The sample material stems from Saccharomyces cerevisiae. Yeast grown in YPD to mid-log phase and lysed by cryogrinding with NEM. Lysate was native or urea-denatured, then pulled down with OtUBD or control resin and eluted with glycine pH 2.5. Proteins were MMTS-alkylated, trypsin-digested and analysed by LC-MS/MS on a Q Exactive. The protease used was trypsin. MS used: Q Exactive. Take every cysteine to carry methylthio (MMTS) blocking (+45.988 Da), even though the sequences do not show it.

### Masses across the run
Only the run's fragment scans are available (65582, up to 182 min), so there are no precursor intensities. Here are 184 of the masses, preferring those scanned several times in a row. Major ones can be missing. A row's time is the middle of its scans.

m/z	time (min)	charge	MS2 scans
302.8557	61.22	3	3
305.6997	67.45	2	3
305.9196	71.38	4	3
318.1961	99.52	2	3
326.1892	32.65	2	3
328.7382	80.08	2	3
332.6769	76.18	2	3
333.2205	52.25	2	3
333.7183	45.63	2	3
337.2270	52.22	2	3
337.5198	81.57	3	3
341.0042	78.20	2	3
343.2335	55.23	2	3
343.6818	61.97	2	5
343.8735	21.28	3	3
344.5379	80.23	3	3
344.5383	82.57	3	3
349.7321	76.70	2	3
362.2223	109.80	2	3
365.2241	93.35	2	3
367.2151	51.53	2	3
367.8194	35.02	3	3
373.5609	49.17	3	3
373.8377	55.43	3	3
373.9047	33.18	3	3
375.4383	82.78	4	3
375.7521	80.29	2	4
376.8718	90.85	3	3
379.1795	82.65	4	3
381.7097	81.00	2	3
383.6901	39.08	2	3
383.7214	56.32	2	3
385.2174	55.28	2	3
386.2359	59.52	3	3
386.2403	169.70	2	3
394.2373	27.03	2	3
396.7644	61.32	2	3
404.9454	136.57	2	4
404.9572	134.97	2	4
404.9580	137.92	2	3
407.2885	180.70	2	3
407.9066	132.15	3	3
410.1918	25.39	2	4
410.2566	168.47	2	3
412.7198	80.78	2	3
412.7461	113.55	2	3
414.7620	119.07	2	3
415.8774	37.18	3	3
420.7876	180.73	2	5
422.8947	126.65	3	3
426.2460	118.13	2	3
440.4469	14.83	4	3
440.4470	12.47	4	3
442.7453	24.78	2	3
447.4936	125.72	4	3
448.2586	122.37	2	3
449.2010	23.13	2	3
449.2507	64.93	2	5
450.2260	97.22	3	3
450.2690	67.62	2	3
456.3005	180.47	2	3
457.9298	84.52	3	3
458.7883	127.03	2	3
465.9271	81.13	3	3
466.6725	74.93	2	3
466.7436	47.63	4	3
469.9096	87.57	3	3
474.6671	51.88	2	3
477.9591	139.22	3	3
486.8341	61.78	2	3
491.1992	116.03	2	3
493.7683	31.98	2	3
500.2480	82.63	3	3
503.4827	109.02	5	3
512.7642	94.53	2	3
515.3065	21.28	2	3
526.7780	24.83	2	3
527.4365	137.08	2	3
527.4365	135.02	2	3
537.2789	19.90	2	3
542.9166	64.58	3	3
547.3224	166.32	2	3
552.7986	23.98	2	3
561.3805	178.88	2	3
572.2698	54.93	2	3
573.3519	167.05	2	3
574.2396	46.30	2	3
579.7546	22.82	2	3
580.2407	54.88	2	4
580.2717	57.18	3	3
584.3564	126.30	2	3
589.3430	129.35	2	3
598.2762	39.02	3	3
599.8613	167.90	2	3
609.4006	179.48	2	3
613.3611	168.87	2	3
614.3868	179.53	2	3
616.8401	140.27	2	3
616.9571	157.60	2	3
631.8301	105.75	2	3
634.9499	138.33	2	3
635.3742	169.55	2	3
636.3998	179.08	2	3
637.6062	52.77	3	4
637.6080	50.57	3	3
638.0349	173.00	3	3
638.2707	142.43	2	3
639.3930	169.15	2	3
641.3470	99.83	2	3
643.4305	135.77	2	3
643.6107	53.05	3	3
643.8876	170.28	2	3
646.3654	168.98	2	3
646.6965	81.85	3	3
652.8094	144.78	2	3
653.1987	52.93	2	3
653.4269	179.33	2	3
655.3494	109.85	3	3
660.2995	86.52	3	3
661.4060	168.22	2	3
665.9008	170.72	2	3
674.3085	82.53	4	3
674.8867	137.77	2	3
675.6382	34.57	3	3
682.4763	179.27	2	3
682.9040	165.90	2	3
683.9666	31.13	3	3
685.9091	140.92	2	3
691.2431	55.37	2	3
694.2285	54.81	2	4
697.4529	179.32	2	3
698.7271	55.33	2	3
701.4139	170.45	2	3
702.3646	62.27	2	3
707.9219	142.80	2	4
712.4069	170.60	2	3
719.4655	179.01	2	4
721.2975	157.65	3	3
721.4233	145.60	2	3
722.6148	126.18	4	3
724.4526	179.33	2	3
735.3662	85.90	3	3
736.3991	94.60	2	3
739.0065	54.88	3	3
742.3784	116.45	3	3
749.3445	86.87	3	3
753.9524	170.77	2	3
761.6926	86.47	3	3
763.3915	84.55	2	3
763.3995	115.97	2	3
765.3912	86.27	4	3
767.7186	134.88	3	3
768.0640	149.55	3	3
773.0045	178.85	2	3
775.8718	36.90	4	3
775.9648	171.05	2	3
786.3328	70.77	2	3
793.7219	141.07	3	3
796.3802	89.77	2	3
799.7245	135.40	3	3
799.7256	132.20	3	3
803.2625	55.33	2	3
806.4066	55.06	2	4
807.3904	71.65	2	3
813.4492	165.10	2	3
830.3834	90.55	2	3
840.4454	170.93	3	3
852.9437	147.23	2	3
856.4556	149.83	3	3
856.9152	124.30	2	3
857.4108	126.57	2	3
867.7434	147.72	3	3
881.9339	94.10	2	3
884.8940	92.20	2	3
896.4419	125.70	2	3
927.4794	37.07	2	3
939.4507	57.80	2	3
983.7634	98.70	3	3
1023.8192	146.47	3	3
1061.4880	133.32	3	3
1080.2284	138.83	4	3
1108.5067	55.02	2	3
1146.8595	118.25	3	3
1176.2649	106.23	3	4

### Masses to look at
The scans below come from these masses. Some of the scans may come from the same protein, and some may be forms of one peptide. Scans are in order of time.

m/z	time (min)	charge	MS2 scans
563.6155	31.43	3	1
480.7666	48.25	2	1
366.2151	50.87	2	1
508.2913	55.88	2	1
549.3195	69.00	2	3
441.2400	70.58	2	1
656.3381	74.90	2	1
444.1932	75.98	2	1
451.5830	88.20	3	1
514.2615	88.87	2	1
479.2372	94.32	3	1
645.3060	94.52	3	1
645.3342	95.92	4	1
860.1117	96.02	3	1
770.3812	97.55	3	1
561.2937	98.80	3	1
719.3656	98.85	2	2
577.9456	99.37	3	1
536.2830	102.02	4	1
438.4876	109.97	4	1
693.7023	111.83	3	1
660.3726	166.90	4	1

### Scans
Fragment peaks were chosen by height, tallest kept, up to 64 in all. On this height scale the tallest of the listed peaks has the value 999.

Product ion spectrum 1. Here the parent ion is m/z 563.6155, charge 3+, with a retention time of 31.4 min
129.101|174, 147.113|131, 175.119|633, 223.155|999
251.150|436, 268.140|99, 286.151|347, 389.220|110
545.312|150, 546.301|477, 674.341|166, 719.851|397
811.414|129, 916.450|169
Top candidate: HIPEGTDKHEEQIR, 0.90
Explained peaks: 175.119 -> y1 | 223.155 -> a2 | 251.150 -> b2 | 545.312 -> y4 | 674.341 -> y5 | 719.851 -> y12^2 | 811.414 -> y6

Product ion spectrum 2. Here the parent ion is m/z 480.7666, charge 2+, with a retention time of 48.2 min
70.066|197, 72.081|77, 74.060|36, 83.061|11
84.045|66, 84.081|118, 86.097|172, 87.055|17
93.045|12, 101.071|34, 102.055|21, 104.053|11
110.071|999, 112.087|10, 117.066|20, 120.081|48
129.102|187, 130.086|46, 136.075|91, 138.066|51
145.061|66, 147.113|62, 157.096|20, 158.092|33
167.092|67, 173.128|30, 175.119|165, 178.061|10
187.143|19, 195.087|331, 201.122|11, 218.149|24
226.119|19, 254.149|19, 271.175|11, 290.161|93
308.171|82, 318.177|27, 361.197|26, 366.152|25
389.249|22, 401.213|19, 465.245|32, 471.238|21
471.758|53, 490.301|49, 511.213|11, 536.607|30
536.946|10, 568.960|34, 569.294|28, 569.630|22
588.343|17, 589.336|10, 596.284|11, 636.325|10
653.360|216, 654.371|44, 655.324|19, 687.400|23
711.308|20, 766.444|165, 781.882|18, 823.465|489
Top candidate: HGIYTTLR, 0.99
Explained peaks: 74.060 -> T immonium | 86.097 -> L/I immonium | 110.071 -> H immonium | 112.087 -> R-NH3 immonium | 136.075 -> Y immonium | 158.092 -> y1-NH3 | 167.092 -> a2 | 175.119 -> y1 | 195.087 -> b2 | 271.175 -> y2-NH3 | 290.161 -> b3-H2O | 308.171 -> b3 | 318.177 -> y5-H2O^2 | 389.249 -> y3 | 471.238 -> b4 | 471.758 -> parent-H2O^2 | 490.301 -> y4 | 653.360 -> y5 | 655.324 -> b6-H2O | 766.444 -> y6 | 823.465 -> y7

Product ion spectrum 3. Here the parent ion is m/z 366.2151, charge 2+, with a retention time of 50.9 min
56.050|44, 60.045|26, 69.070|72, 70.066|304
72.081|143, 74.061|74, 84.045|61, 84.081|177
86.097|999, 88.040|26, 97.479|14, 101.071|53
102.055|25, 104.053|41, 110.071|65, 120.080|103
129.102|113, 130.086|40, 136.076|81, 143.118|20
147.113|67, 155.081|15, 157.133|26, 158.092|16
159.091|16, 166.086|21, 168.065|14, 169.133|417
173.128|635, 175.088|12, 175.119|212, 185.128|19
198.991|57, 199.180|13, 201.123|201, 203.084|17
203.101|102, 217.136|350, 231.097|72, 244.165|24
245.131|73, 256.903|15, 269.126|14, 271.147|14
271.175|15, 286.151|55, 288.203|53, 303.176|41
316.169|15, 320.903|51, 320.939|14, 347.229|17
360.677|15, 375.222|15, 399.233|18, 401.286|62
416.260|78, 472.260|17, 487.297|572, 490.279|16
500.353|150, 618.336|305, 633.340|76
Top candidate: LMALAGR, 0.99
Explained peaks: 86.097 -> L/I immonium | 104.053 -> M immonium | 157.133 -> AL-CO internal | 158.092 -> y1-NH3 | 175.088 -> MA-CO internal | 175.119 -> y1 | 185.128 -> AL internal | 203.084 -> MA internal | 217.136 -> a2 | 245.131 -> b2 | 286.151 -> y3-NH3 | 303.176 -> y3 | 316.169 -> b3 | 399.233 -> y4-NH3 | 416.260 -> y4 | 487.297 -> y5 | 618.336 -> y6

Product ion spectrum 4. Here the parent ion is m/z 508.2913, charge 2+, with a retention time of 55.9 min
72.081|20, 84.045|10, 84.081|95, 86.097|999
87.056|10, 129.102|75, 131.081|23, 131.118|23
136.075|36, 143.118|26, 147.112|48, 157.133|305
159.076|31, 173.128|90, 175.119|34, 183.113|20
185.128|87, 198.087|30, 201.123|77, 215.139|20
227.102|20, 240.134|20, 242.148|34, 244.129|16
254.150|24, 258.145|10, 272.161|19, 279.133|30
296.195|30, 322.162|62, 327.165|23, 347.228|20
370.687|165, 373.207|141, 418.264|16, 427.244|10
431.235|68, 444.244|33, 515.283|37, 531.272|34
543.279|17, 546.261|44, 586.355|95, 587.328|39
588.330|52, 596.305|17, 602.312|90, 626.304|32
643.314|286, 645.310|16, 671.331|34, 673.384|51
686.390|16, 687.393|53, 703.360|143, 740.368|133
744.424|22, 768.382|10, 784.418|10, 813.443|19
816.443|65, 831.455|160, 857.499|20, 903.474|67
Top candidate: AISASPAASLK, 0.99
Explained peaks: 84.081 -> K-NH3 immonium | 86.097 -> L/I immonium | 129.102 -> y1-H2O | 131.081 -> SA-CO internal | 147.112 -> y1 | 157.133 -> a2 | 159.076 -> SA internal | 173.128 -> IS-CO internal | 183.113 -> IS-H2O internal | 185.128 -> b2 | 201.123 -> IS internal | 240.134 -> PAA internal | 254.150 -> b3-H2O | 272.161 -> b3 | 327.165 -> ASPA internal | 347.228 -> y3 | 418.264 -> y4 | 586.355 -> y6 | 673.384 -> y7 | 744.424 -> y8 | 813.443 -> y9-H2O | 831.455 -> y9

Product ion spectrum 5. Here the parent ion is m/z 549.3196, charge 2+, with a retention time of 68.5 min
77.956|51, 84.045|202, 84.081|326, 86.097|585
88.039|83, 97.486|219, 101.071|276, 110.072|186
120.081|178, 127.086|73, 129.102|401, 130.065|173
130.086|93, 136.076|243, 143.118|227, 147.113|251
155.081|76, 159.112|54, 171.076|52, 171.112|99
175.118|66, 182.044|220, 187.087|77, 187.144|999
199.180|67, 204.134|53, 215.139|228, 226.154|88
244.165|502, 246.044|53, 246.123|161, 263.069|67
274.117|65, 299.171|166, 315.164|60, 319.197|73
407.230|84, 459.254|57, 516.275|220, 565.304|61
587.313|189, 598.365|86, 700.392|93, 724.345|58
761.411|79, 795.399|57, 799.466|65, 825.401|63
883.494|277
Top candidate: GLQVIAGPGTGK, 0.99
Explained peaks: 84.045 -> Q-NH3 immonium | 84.081 -> K-NH3 immonium | 86.097 -> L/I immonium | 101.071 -> Q immonium | 129.102 -> y1-H2O | 130.086 -> y1-NH3 | 143.118 -> a2 | 147.113 -> y1 | 171.112 -> b2 | 204.134 -> y2 | 299.171 -> b3 | 459.254 -> y5 | 516.275 -> y6 | 587.313 -> y7 | 700.392 -> y8 | 799.466 -> y9

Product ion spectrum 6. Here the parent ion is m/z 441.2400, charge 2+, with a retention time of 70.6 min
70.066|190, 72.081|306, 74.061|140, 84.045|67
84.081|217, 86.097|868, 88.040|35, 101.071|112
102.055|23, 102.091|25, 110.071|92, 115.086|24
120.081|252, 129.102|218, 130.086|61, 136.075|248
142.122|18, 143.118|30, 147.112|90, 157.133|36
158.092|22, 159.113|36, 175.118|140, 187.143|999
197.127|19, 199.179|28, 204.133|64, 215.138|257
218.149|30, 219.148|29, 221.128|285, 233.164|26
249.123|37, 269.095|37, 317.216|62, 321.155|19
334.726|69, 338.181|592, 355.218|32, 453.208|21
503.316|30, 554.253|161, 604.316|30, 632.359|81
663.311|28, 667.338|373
Top candidate: TLLTDYR, 0.99
Explained peaks: 74.061 -> a1 | 86.097 -> L/I immonium | 88.040 -> D immonium | 136.075 -> Y immonium | 158.092 -> y1-NH3 | 175.118 -> y1 | 187.143 -> a2 | 197.127 -> b2-H2O | 215.138 -> b2 | 321.155 -> y2-NH3 | 338.181 -> y2 | 453.208 -> y3 | 554.253 -> y4 | 667.338 -> y5

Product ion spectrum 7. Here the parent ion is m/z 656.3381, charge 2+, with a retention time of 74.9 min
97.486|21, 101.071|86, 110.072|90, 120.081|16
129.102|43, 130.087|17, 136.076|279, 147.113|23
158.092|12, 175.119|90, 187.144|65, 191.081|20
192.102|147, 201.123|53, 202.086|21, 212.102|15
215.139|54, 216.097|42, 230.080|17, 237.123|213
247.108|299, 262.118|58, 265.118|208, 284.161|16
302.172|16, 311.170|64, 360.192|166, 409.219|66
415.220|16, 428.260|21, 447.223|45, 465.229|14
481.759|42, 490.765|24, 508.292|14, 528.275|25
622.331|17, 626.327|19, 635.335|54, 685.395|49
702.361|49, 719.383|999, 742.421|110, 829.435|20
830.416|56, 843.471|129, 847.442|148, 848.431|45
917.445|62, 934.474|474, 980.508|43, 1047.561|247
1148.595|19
Top candidate: YTLSQPNVYAR, 0.99
Explained peaks: 101.071 -> Q immonium | 136.076 -> Y immonium | 158.092 -> y1-NH3 | 175.119 -> y1 | 187.144 -> TL-CO internal | 201.123 -> LS internal | 212.102 -> PN internal | 215.139 -> TL internal | 216.097 -> SQ internal | 237.123 -> a2 | 247.108 -> b2-H2O | 265.118 -> b2 | 284.161 -> TLS-H2O internal | 302.172 -> TLS internal | 311.170 -> PNV internal | 360.192 -> y6^2 | 409.219 -> y3 | 447.223 -> b4-H2O | 465.229 -> b4 | 508.292 -> y4 | 622.331 -> y5 | 702.361 -> y6-NH3 | 719.383 -> y6 | 830.416 -> y7-NH3 | 847.442 -> y7 | 917.445 -> y8-NH3 | 934.474 -> y8 | 1047.561 -> y9 | 1148.595 -> y10

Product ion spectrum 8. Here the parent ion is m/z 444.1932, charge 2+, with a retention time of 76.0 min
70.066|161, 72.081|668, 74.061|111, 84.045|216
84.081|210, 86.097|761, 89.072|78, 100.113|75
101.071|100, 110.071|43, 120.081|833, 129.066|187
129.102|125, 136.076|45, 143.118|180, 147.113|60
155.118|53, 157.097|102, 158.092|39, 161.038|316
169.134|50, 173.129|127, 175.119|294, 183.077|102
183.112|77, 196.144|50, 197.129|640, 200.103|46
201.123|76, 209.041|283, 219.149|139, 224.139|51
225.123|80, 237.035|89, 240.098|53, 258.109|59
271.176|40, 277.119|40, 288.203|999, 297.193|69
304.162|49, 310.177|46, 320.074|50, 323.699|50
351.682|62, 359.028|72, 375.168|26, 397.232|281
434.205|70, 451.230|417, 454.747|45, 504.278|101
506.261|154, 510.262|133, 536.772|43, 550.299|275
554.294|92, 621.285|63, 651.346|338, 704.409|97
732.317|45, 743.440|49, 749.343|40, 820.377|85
Top candidate: SCTVFER, 0.99
Explained peaks: 72.081 -> V immonium | 74.061 -> T immonium | 84.045 -> E-H2O immonium | 120.081 -> F immonium | 158.092 -> y1-NH3 | 175.119 -> y1 | 209.041 -> a2 | 237.035 -> b2 | 304.162 -> y2 | 320.074 -> b3-H2O | 434.205 -> y3-NH3 | 451.230 -> y3 | 550.299 -> y4 | 651.346 -> y5

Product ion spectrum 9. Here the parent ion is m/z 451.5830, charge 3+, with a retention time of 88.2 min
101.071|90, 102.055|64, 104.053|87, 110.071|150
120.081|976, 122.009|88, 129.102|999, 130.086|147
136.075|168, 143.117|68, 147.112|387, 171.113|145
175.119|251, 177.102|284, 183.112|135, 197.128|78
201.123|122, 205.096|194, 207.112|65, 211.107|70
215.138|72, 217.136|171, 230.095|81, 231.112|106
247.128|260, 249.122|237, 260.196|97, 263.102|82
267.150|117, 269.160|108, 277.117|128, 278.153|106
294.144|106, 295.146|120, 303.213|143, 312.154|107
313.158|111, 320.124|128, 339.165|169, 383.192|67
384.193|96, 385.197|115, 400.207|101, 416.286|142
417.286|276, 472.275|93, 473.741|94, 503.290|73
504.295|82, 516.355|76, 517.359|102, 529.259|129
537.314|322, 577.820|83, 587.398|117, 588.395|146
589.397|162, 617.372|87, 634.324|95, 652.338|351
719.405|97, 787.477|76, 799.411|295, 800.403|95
Top candidate: TPGGAHTLNILMK, 0.90
Explained peaks: 104.053 -> M immonium | 110.071 -> H immonium | 129.102 -> y1-H2O | 130.086 -> y1-NH3 | 147.112 -> y1 | 171.113 -> a2 | 278.153 -> y2 | 384.193 -> b5 | 577.820 -> y11^2

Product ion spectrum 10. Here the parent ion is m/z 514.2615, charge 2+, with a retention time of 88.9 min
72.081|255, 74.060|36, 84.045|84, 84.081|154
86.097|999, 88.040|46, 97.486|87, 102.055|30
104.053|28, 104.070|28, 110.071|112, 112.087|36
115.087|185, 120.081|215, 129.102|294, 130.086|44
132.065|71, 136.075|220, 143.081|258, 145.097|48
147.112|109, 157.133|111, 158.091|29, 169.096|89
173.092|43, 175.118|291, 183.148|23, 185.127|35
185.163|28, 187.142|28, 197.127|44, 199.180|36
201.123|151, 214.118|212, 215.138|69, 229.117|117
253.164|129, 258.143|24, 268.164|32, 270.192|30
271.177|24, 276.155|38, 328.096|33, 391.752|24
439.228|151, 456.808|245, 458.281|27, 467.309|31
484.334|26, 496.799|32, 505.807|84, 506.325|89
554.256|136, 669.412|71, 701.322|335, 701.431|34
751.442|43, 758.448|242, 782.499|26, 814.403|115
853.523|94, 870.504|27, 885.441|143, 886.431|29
Top candidate: AAALFDYTR, 0.99
Explained peaks: 74.060 -> T immonium | 86.097 -> L/I immonium | 88.040 -> D immonium | 112.087 -> R-NH3 immonium | 115.087 -> a2 | 120.081 -> F immonium | 136.075 -> Y immonium | 143.081 -> b2 | 157.133 -> AL-CO internal | 158.091 -> y1-NH3 | 175.118 -> y1 | 185.127 -> AL internal | 214.118 -> b3 | 439.228 -> y3 | 554.256 -> y4 | 701.322 -> y5 | 814.403 -> y6 | 885.441 -> y7

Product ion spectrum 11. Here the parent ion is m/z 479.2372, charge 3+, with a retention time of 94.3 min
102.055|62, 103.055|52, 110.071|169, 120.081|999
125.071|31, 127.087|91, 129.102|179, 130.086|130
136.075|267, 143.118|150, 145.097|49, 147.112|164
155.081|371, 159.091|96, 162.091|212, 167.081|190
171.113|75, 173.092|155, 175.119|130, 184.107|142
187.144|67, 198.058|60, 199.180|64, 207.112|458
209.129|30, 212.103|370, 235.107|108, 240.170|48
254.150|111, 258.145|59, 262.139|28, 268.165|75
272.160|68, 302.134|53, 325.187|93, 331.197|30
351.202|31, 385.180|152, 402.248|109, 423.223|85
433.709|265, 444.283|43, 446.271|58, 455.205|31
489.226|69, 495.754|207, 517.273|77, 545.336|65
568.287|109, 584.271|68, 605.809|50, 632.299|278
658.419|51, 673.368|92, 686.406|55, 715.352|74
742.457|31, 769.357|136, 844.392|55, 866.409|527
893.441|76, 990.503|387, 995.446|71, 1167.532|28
Top candidate: FSPNPGYHLFEK, 0.99
Explained peaks: 102.055 -> E immonium | 110.071 -> H immonium | 120.081 -> F immonium | 129.102 -> y1-H2O | 130.086 -> y1-NH3 | 136.075 -> Y immonium | 147.112 -> y1 | 207.112 -> a2 | 235.107 -> b2 | 258.145 -> y2-H2O | 423.223 -> y3 | 455.205 -> PGYH internal | 495.754 -> y8^2 | 568.287 -> PGYHL internal | 673.368 -> y5 | 715.352 -> PGYHLF internal | 990.503 -> y8

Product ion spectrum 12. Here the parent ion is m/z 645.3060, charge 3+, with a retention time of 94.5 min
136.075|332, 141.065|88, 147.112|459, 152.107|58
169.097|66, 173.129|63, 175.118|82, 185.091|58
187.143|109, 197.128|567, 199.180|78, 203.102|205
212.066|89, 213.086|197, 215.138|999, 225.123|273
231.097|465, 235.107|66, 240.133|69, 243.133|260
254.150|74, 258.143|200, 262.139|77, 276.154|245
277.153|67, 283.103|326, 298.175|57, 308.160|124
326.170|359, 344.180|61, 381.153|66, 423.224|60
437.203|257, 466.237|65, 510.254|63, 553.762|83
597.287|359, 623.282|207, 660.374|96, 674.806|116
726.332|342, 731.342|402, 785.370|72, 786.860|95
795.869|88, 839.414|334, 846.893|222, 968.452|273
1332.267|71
Top candidate: ELTEIENHEIESSFEK, 0.99
Explained peaks: 147.112 -> y1 | 203.102 -> TE-CO internal | 213.086 -> TE-H2O internal | 215.138 -> a2 | 225.123 -> b2-H2O | 231.097 -> TE internal | 235.107 -> SF internal | 243.133 -> b2 | 258.143 -> y2-H2O | 276.154 -> y2 | 326.170 -> b3-H2O | 344.180 -> b3 | 381.153 -> ENH internal | 423.224 -> y3 | 510.254 -> y4 | 597.287 -> y5 | 674.806 -> y11^2 | 726.332 -> y6 | 731.342 -> y12^2 | 786.860 -> y13-H2O^2 | 795.869 -> y13^2 | 839.414 -> y7 | 968.452 -> y8

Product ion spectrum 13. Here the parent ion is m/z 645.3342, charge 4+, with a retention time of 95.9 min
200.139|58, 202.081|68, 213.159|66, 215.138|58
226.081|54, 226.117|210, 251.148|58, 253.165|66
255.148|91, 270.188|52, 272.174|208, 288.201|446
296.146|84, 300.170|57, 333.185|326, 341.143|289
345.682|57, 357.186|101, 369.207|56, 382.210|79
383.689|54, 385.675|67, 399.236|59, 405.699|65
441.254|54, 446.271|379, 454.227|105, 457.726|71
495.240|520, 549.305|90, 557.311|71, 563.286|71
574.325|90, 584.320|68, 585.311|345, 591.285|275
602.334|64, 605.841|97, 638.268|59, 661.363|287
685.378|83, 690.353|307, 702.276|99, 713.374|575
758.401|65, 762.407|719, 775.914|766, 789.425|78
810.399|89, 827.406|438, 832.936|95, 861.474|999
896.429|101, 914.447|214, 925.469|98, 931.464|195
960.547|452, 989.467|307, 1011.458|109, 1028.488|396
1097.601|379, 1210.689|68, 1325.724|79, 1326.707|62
Top candidate: LREWQNSNPQDLHVVTSQISAR, 0.99
Explained peaks: 202.081 -> NS internal | 226.117 -> PQ internal | 251.148 -> LH internal | 253.165 -> b2-NH3 | 270.188 -> b2 | 333.185 -> y3 | 341.143 -> PQD internal | 357.186 -> b5^2 | 382.210 -> b3-NH3 | 399.236 -> b3 | 405.699 -> b6-NH3^2 | 446.271 -> y4 | 454.227 -> PQDL internal | 457.726 -> b7^2 | 549.305 -> y10^2 | 557.311 -> y5-NH3 | 574.325 -> y5 | 585.311 -> b4 | 591.285 -> PQDLH internal | 605.841 -> y11^2 | 661.363 -> y6 | 685.378 -> a5 | 690.353 -> PQDLHV internal | 713.374 -> b5 | 762.407 -> y7 | 775.914 -> y14^2 | 810.399 -> b6-NH3 | 827.406 -> b6 | 832.936 -> y15^2 | 861.474 -> y8 | 896.429 -> b7-H2O | 914.447 -> b7 | 960.547 -> y9 | 1011.458 -> b8-NH3 | 1028.488 -> b8 | 1097.601 -> y10 | 1210.689 -> y11 | 1325.724 -> y12

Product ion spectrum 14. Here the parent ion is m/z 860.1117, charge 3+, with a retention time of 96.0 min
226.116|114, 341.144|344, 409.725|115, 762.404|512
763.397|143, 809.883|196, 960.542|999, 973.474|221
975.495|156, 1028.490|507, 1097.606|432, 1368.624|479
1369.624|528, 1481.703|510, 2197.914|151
Same neutral mass as scan 13, at another charge and at about the same time. Shared peaks include scan 13's b8, y7, y9 and y10.
Top candidate: LREWQNSNPQDLHVVTSQISAR, 0.60
Explained peaks: 226.116 -> PQ internal | 341.144 -> PQD internal | 762.404 -> y7 | 809.883 -> b13^2 | 960.542 -> y9 | 1028.490 -> b8 | 1097.606 -> y10 | 1368.624 -> b11 | 1369.624 -> b11 M+1 | 1481.703 -> b12

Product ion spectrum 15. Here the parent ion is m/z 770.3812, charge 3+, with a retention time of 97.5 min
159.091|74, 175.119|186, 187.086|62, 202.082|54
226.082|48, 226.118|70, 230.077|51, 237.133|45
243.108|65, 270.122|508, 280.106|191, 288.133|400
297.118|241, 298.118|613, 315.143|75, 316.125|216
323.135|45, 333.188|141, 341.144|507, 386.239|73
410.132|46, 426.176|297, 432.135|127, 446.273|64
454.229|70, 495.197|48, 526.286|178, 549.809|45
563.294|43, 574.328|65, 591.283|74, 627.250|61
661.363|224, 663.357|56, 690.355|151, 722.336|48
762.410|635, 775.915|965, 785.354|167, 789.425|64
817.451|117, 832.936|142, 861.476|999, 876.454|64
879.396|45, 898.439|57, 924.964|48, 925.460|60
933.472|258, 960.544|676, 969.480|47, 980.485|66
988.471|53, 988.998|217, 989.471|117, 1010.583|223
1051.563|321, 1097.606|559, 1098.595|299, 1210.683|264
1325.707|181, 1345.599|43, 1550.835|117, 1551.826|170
Against scan 13, this peptide measures about 269.19 Da lighter. Shared peaks include scan 13's y7, y8, y9, y10, y11, y12, y14^2 and y15^2. Moved by the same mass: that scan's b4 to 316.125 (b2 here).
Top candidate: EWQNSNPQDLHVVTSQISAR, 0.99
Explained peaks: 159.091 -> W immonium | 175.119 -> y1 | 202.082 -> NS internal | 226.118 -> PQ internal | 237.133 -> HV internal | 243.108 -> QN internal | 288.133 -> a2 | 298.118 -> b2-H2O | 315.143 -> WQ internal | 316.125 -> b2 | 333.188 -> y3 | 341.144 -> PQD internal | 426.176 -> b3-H2O | 446.273 -> y4 | 454.229 -> PQDL internal | 574.328 -> y5 | 591.283 -> PQDLH internal | 627.250 -> b5-H2O | 661.363 -> y6 | 663.357 -> y12^2 | 690.355 -> PQDLHV internal | 762.410 -> y7 | 775.915 -> y14^2 | 832.936 -> y15^2 | 861.476 -> y8 | 876.454 -> y16^2 | 924.964 -> y17-NH3^2 | 925.460 -> y17-NH3^2 M+1 | 933.472 -> y17^2 | 960.544 -> y9 | 988.998 -> y18-NH3^2 | 1097.606 -> y10 | 1210.683 -> y11 | 1325.707 -> y12 | 1550.835 -> y14 | 1551.826 -> y14 M+1

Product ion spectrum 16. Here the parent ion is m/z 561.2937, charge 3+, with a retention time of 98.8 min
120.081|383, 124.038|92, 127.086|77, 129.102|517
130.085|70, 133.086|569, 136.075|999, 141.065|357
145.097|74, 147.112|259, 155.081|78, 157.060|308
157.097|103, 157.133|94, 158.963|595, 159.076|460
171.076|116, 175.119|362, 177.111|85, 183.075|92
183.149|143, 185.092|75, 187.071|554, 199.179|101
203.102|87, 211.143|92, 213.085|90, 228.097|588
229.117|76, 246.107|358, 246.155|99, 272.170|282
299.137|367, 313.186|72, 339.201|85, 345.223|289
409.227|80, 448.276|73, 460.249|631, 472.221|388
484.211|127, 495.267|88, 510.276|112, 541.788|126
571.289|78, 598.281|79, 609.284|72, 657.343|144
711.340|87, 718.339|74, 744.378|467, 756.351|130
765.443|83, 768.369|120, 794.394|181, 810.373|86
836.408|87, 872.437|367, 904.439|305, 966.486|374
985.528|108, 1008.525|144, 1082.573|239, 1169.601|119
Top candidate: SSAIGPSPLQSFTHPR, 0.99
Explained peaks: 120.081 -> F immonium | 157.060 -> b2-H2O | 175.119 -> y1 | 228.097 -> b3-H2O | 246.107 -> b3 | 272.170 -> y2 | 339.201 -> PLQ internal | 409.227 -> y3 | 510.276 -> y4 | 541.788 -> y9^2 | 657.343 -> y5 | 744.378 -> y6 | 872.437 -> y7 | 985.528 -> y8 | 1082.573 -> y9 | 1169.601 -> y10

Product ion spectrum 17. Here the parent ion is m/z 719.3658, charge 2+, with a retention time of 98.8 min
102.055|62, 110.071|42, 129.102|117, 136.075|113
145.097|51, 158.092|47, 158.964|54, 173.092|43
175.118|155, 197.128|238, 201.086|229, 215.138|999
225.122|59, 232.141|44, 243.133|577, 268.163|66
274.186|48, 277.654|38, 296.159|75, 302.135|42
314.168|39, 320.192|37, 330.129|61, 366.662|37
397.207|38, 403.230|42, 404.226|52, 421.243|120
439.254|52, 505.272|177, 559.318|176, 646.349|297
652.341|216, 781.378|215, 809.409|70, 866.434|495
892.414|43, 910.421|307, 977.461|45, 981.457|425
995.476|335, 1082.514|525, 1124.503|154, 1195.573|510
Top candidate: EIITAEEFTTAGR, 0.99
Explained peaks: 102.055 -> a1 | 145.097 -> TA-CO internal | 158.092 -> y1-NH3 | 173.092 -> TA internal | 175.118 -> y1 | 201.086 -> AE internal | 215.138 -> a2 | 225.122 -> b2-H2O | 232.141 -> y2 | 243.133 -> b2 | 302.135 -> TAE internal | 330.129 -> AEE internal | 404.226 -> y4 | 439.254 -> b4-H2O | 505.272 -> y5 | 652.341 -> y6 | 781.378 -> y7 | 892.414 -> y8-H2O | 910.421 -> y8 | 981.457 -> y9 | 1082.514 -> y10 | 1195.573 -> y11

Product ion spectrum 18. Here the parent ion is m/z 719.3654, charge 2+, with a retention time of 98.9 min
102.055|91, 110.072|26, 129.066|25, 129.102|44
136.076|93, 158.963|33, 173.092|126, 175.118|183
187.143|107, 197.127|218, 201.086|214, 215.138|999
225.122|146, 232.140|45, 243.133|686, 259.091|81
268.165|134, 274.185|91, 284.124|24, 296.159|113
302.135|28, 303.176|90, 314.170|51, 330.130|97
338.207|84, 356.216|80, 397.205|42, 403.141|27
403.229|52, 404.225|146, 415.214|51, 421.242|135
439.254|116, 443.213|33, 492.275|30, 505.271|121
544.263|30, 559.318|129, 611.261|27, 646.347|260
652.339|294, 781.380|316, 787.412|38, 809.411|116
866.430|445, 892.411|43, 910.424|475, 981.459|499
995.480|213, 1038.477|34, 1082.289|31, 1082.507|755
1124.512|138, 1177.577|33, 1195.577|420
Same precursor as scan 17 and at about the same time. The peaks in common include scan 17's y2, y4, y5, y6, y7, y8, y9 and y10.
Top candidate: EIITAEEFTTAGR, 0.99
Explained peaks: 102.055 -> a1 | 129.066 -> AG internal | 173.092 -> TA internal | 175.118 -> y1 | 201.086 -> AE internal | 215.138 -> a2 | 225.122 -> b2-H2O | 232.140 -> y2 | 243.133 -> b2 | 259.091 -> EE internal | 284.124 -> TAE-H2O internal | 302.135 -> TAE internal | 303.176 -> y3 | 330.130 -> AEE internal | 338.207 -> b3-H2O | 356.216 -> b3 | 404.225 -> y4 | 415.214 -> ITAE internal | 439.254 -> b4-H2O | 505.271 -> y5 | 652.339 -> y6 | 781.380 -> y7 | 892.411 -> y8-H2O | 910.424 -> y8 | 981.459 -> y9 | 1082.507 -> y10 | 1177.577 -> y11-H2O

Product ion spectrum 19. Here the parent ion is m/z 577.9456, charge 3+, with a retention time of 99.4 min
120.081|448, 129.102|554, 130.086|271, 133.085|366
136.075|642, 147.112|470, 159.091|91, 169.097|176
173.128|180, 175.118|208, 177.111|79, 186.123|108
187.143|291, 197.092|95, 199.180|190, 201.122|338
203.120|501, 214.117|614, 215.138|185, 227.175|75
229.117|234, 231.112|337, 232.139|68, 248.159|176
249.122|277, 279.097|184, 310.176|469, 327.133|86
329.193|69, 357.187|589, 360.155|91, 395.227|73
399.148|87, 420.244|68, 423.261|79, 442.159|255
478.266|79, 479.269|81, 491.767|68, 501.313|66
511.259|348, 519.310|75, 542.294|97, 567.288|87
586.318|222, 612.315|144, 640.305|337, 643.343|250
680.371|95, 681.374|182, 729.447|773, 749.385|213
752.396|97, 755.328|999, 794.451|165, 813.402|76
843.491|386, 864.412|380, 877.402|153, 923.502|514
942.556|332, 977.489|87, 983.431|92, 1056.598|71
Top candidate: RAEPGEDLDYYIYK, 0.99
Explained peaks: 129.102 -> y1-H2O | 130.086 -> y1-NH3 | 136.075 -> Y immonium | 147.112 -> y1 | 310.176 -> y2 | 329.193 -> a3 | 357.187 -> b3 | 399.148 -> PGED internal | 423.261 -> y3 | 442.159 -> DYY internal | 511.259 -> b5 | 586.318 -> y4 | 640.305 -> b6 | 749.385 -> y5 | 755.328 -> b7 | 864.412 -> y6 | 977.489 -> y7 | 983.431 -> b9

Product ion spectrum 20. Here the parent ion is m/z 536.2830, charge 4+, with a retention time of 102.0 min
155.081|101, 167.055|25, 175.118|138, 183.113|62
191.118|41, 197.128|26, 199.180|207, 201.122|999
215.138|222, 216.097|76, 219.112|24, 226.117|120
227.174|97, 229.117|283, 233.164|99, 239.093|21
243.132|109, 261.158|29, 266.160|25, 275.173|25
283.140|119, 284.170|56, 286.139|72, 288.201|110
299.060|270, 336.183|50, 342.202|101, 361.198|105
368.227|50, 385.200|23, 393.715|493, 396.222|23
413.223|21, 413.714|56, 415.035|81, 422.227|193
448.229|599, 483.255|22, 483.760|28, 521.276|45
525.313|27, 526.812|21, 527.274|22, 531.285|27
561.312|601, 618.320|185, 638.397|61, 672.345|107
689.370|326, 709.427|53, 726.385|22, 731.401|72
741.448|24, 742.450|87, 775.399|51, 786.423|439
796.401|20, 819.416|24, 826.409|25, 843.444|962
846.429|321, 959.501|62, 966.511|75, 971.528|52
Top candidate: EIDVILDDMIEKVPDQIR with an M+1 precursor, 0.30
Explained peaks: 175.118 -> y1 | 215.138 -> a2 | 243.132 -> b2 | 288.201 -> y2 | 483.760 -> y8-H2O^2 | 531.285 -> y4 | 672.345 -> y11^2

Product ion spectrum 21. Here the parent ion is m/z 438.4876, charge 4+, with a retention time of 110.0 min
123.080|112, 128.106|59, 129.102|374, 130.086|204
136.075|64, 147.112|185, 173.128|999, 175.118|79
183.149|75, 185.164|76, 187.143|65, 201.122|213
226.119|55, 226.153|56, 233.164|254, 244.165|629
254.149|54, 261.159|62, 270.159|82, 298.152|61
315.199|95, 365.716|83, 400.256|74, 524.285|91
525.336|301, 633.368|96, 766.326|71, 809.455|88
Top candidate: TVLFDTHQHFPLAPK, 0.90
Explained peaks: 129.102 -> y1-H2O | 130.086 -> y1-NH3 | 147.112 -> y1 | 173.128 -> a2 | 201.122 -> b2 | 226.153 -> y2-H2O | 233.164 -> LF-CO internal | 244.165 -> y2 | 261.159 -> LF internal | 315.199 -> y3 | 525.336 -> y5 | 809.455 -> y7

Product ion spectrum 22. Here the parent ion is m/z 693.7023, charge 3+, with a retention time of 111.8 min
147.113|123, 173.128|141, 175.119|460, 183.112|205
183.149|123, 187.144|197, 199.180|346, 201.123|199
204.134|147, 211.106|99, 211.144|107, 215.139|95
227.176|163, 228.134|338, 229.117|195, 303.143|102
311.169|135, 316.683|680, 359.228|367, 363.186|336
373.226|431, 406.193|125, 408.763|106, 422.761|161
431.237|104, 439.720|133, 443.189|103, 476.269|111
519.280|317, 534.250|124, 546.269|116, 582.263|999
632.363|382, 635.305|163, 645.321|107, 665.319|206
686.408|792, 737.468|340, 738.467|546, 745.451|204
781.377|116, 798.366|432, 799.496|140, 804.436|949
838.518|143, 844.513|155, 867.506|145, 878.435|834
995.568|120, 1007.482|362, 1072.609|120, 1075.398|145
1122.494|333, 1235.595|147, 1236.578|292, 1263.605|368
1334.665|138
Top candidate: QRPHLIVLDEPTNYLDR, 0.99
Explained peaks: 175.119 -> y1 | 316.683 -> b5^2 | 373.226 -> b6^2 | 422.761 -> b7^2 | 439.720 -> y7^2 | 519.280 -> b4 | 632.363 -> b5 | 745.451 -> b6 | 781.377 -> y6 | 844.513 -> b7 | 878.435 -> y7 | 1007.482 -> y8 | 1072.609 -> b9 | 1122.494 -> y9 | 1235.595 -> y10 | 1334.665 -> y11

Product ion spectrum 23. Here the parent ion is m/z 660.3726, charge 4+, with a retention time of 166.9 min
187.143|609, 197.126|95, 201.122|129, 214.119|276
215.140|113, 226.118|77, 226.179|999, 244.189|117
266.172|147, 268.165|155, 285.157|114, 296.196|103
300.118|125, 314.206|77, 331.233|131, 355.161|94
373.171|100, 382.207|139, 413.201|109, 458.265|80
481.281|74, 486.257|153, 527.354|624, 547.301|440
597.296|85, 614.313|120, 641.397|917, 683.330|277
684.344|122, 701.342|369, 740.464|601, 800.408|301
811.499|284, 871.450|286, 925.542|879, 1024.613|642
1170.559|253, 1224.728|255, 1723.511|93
Top candidate: DKEIQSVASETLISIVNAVNPVAIK, 0.99
Explained peaks: 187.143 -> TL-CO internal | 197.126 -> PV internal | 201.122 -> IS internal | 214.119 -> VN internal | 215.140 -> TL internal | 226.118 -> b2-H2O | 268.165 -> PVA internal | 285.157 -> VNA internal | 314.206 -> y3-NH3 | 331.233 -> y3 | 355.161 -> b3-H2O | 373.171 -> b3 | 382.207 -> AVNP internal | 486.257 -> b4 | 527.354 -> y5 | 614.313 -> b5 | 641.397 -> y6 | 683.330 -> b6-H2O | 701.342 -> b6 | 740.464 -> y7 | 800.408 -> b7 | 811.499 -> y8 | 871.450 -> b8 | 925.542 -> y9 | 1024.613 -> y10 | 1170.559 -> b11-H2O | 1224.728 -> y12

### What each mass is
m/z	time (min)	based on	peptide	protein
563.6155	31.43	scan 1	HIPEGTDKHEEQIR	OSH7
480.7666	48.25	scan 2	HGIYTTLR	DUR3
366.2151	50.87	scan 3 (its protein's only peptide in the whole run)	LMALAGR	NOP53 (rests on one peptide)
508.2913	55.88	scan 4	AISASPAASLK	DUR3
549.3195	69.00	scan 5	GLQVIAGPGTGK	SRS2
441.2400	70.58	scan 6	TLLTDYR	YNL193W
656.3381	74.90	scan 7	YTLSQPNVYAR	OSH7
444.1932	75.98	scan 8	SCTVFER	YBR287W
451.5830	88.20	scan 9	TPGGAHTLNILMK	YNL193W
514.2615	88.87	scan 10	AAALFDYTR	SRS2
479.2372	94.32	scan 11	FSPNPGYHLFEK	EMI2
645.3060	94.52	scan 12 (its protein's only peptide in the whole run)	ELTEIENHEIESSFEK	AGP2 (rests on one peptide)
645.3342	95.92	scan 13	LREWQNSNPQDLHVVTSQISAR	DUR3
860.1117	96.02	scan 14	LREWQNSNPQDLHVVTSQISAR (uncertain)	DUR3, if the peptide is right
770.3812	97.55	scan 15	EWQNSNPQDLHVVTSQISAR	DUR3
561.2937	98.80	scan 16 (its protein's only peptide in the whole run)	SSAIGPSPLQSFTHPR	RMD8 (rests on one peptide)
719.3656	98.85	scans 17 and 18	EIITAEEFTTAGR	DUR3
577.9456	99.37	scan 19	RAEPGEDLDYYIYK	OSH7
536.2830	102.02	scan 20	EIDVILDDMIEKVPDQIR with an M+1 precursor (only a guess)	SRS2, if the peptide is right
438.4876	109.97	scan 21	TVLFDTHQHFPLAPK	OSH7
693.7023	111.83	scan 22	QRPHLIVLDEPTNYLDR	YEF3 (or a close relative)
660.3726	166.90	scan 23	DKEIQSVASETLISIVNAVNPVAIK	YEF3

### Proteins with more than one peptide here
- Scans 1, 7, 19 and 21: 4 peptides of Oxysterol-binding protein homolog 7 (OSH7, P38755). These scans cover residues 215-225, 302-316 and 379-406 of its 437 residues.
- Scans 2, 4, 13, 15, 17 and 18: 5 peptides of Urea active transporter (DUR3, P33413). These scans cover residues 41-53, 279-289, 679-686 and 699-720 of its 735 residues. Scan 14 may belong here too.
- Scans 5 and 10: 2 peptides of ATP-dependent DNA helicase SRS2 (SRS2, P12954). These scans cover residues 21-41 of its 1174 residues. Scan 20 may belong here too.
- Scans 6 and 9: 2 peptides of Uncharacterized protein YNL193W (YNL193W, P53870). These scans cover residues 413-419 and 468-480 of its 558 residues.
- Scans 22 and 23: 2 peptides of Elongation factor 3A (YEF3, P16521). These scans cover residues 103-127 and 913-929 of its 1044 residues. 1 of the peptides could also come from a close relative.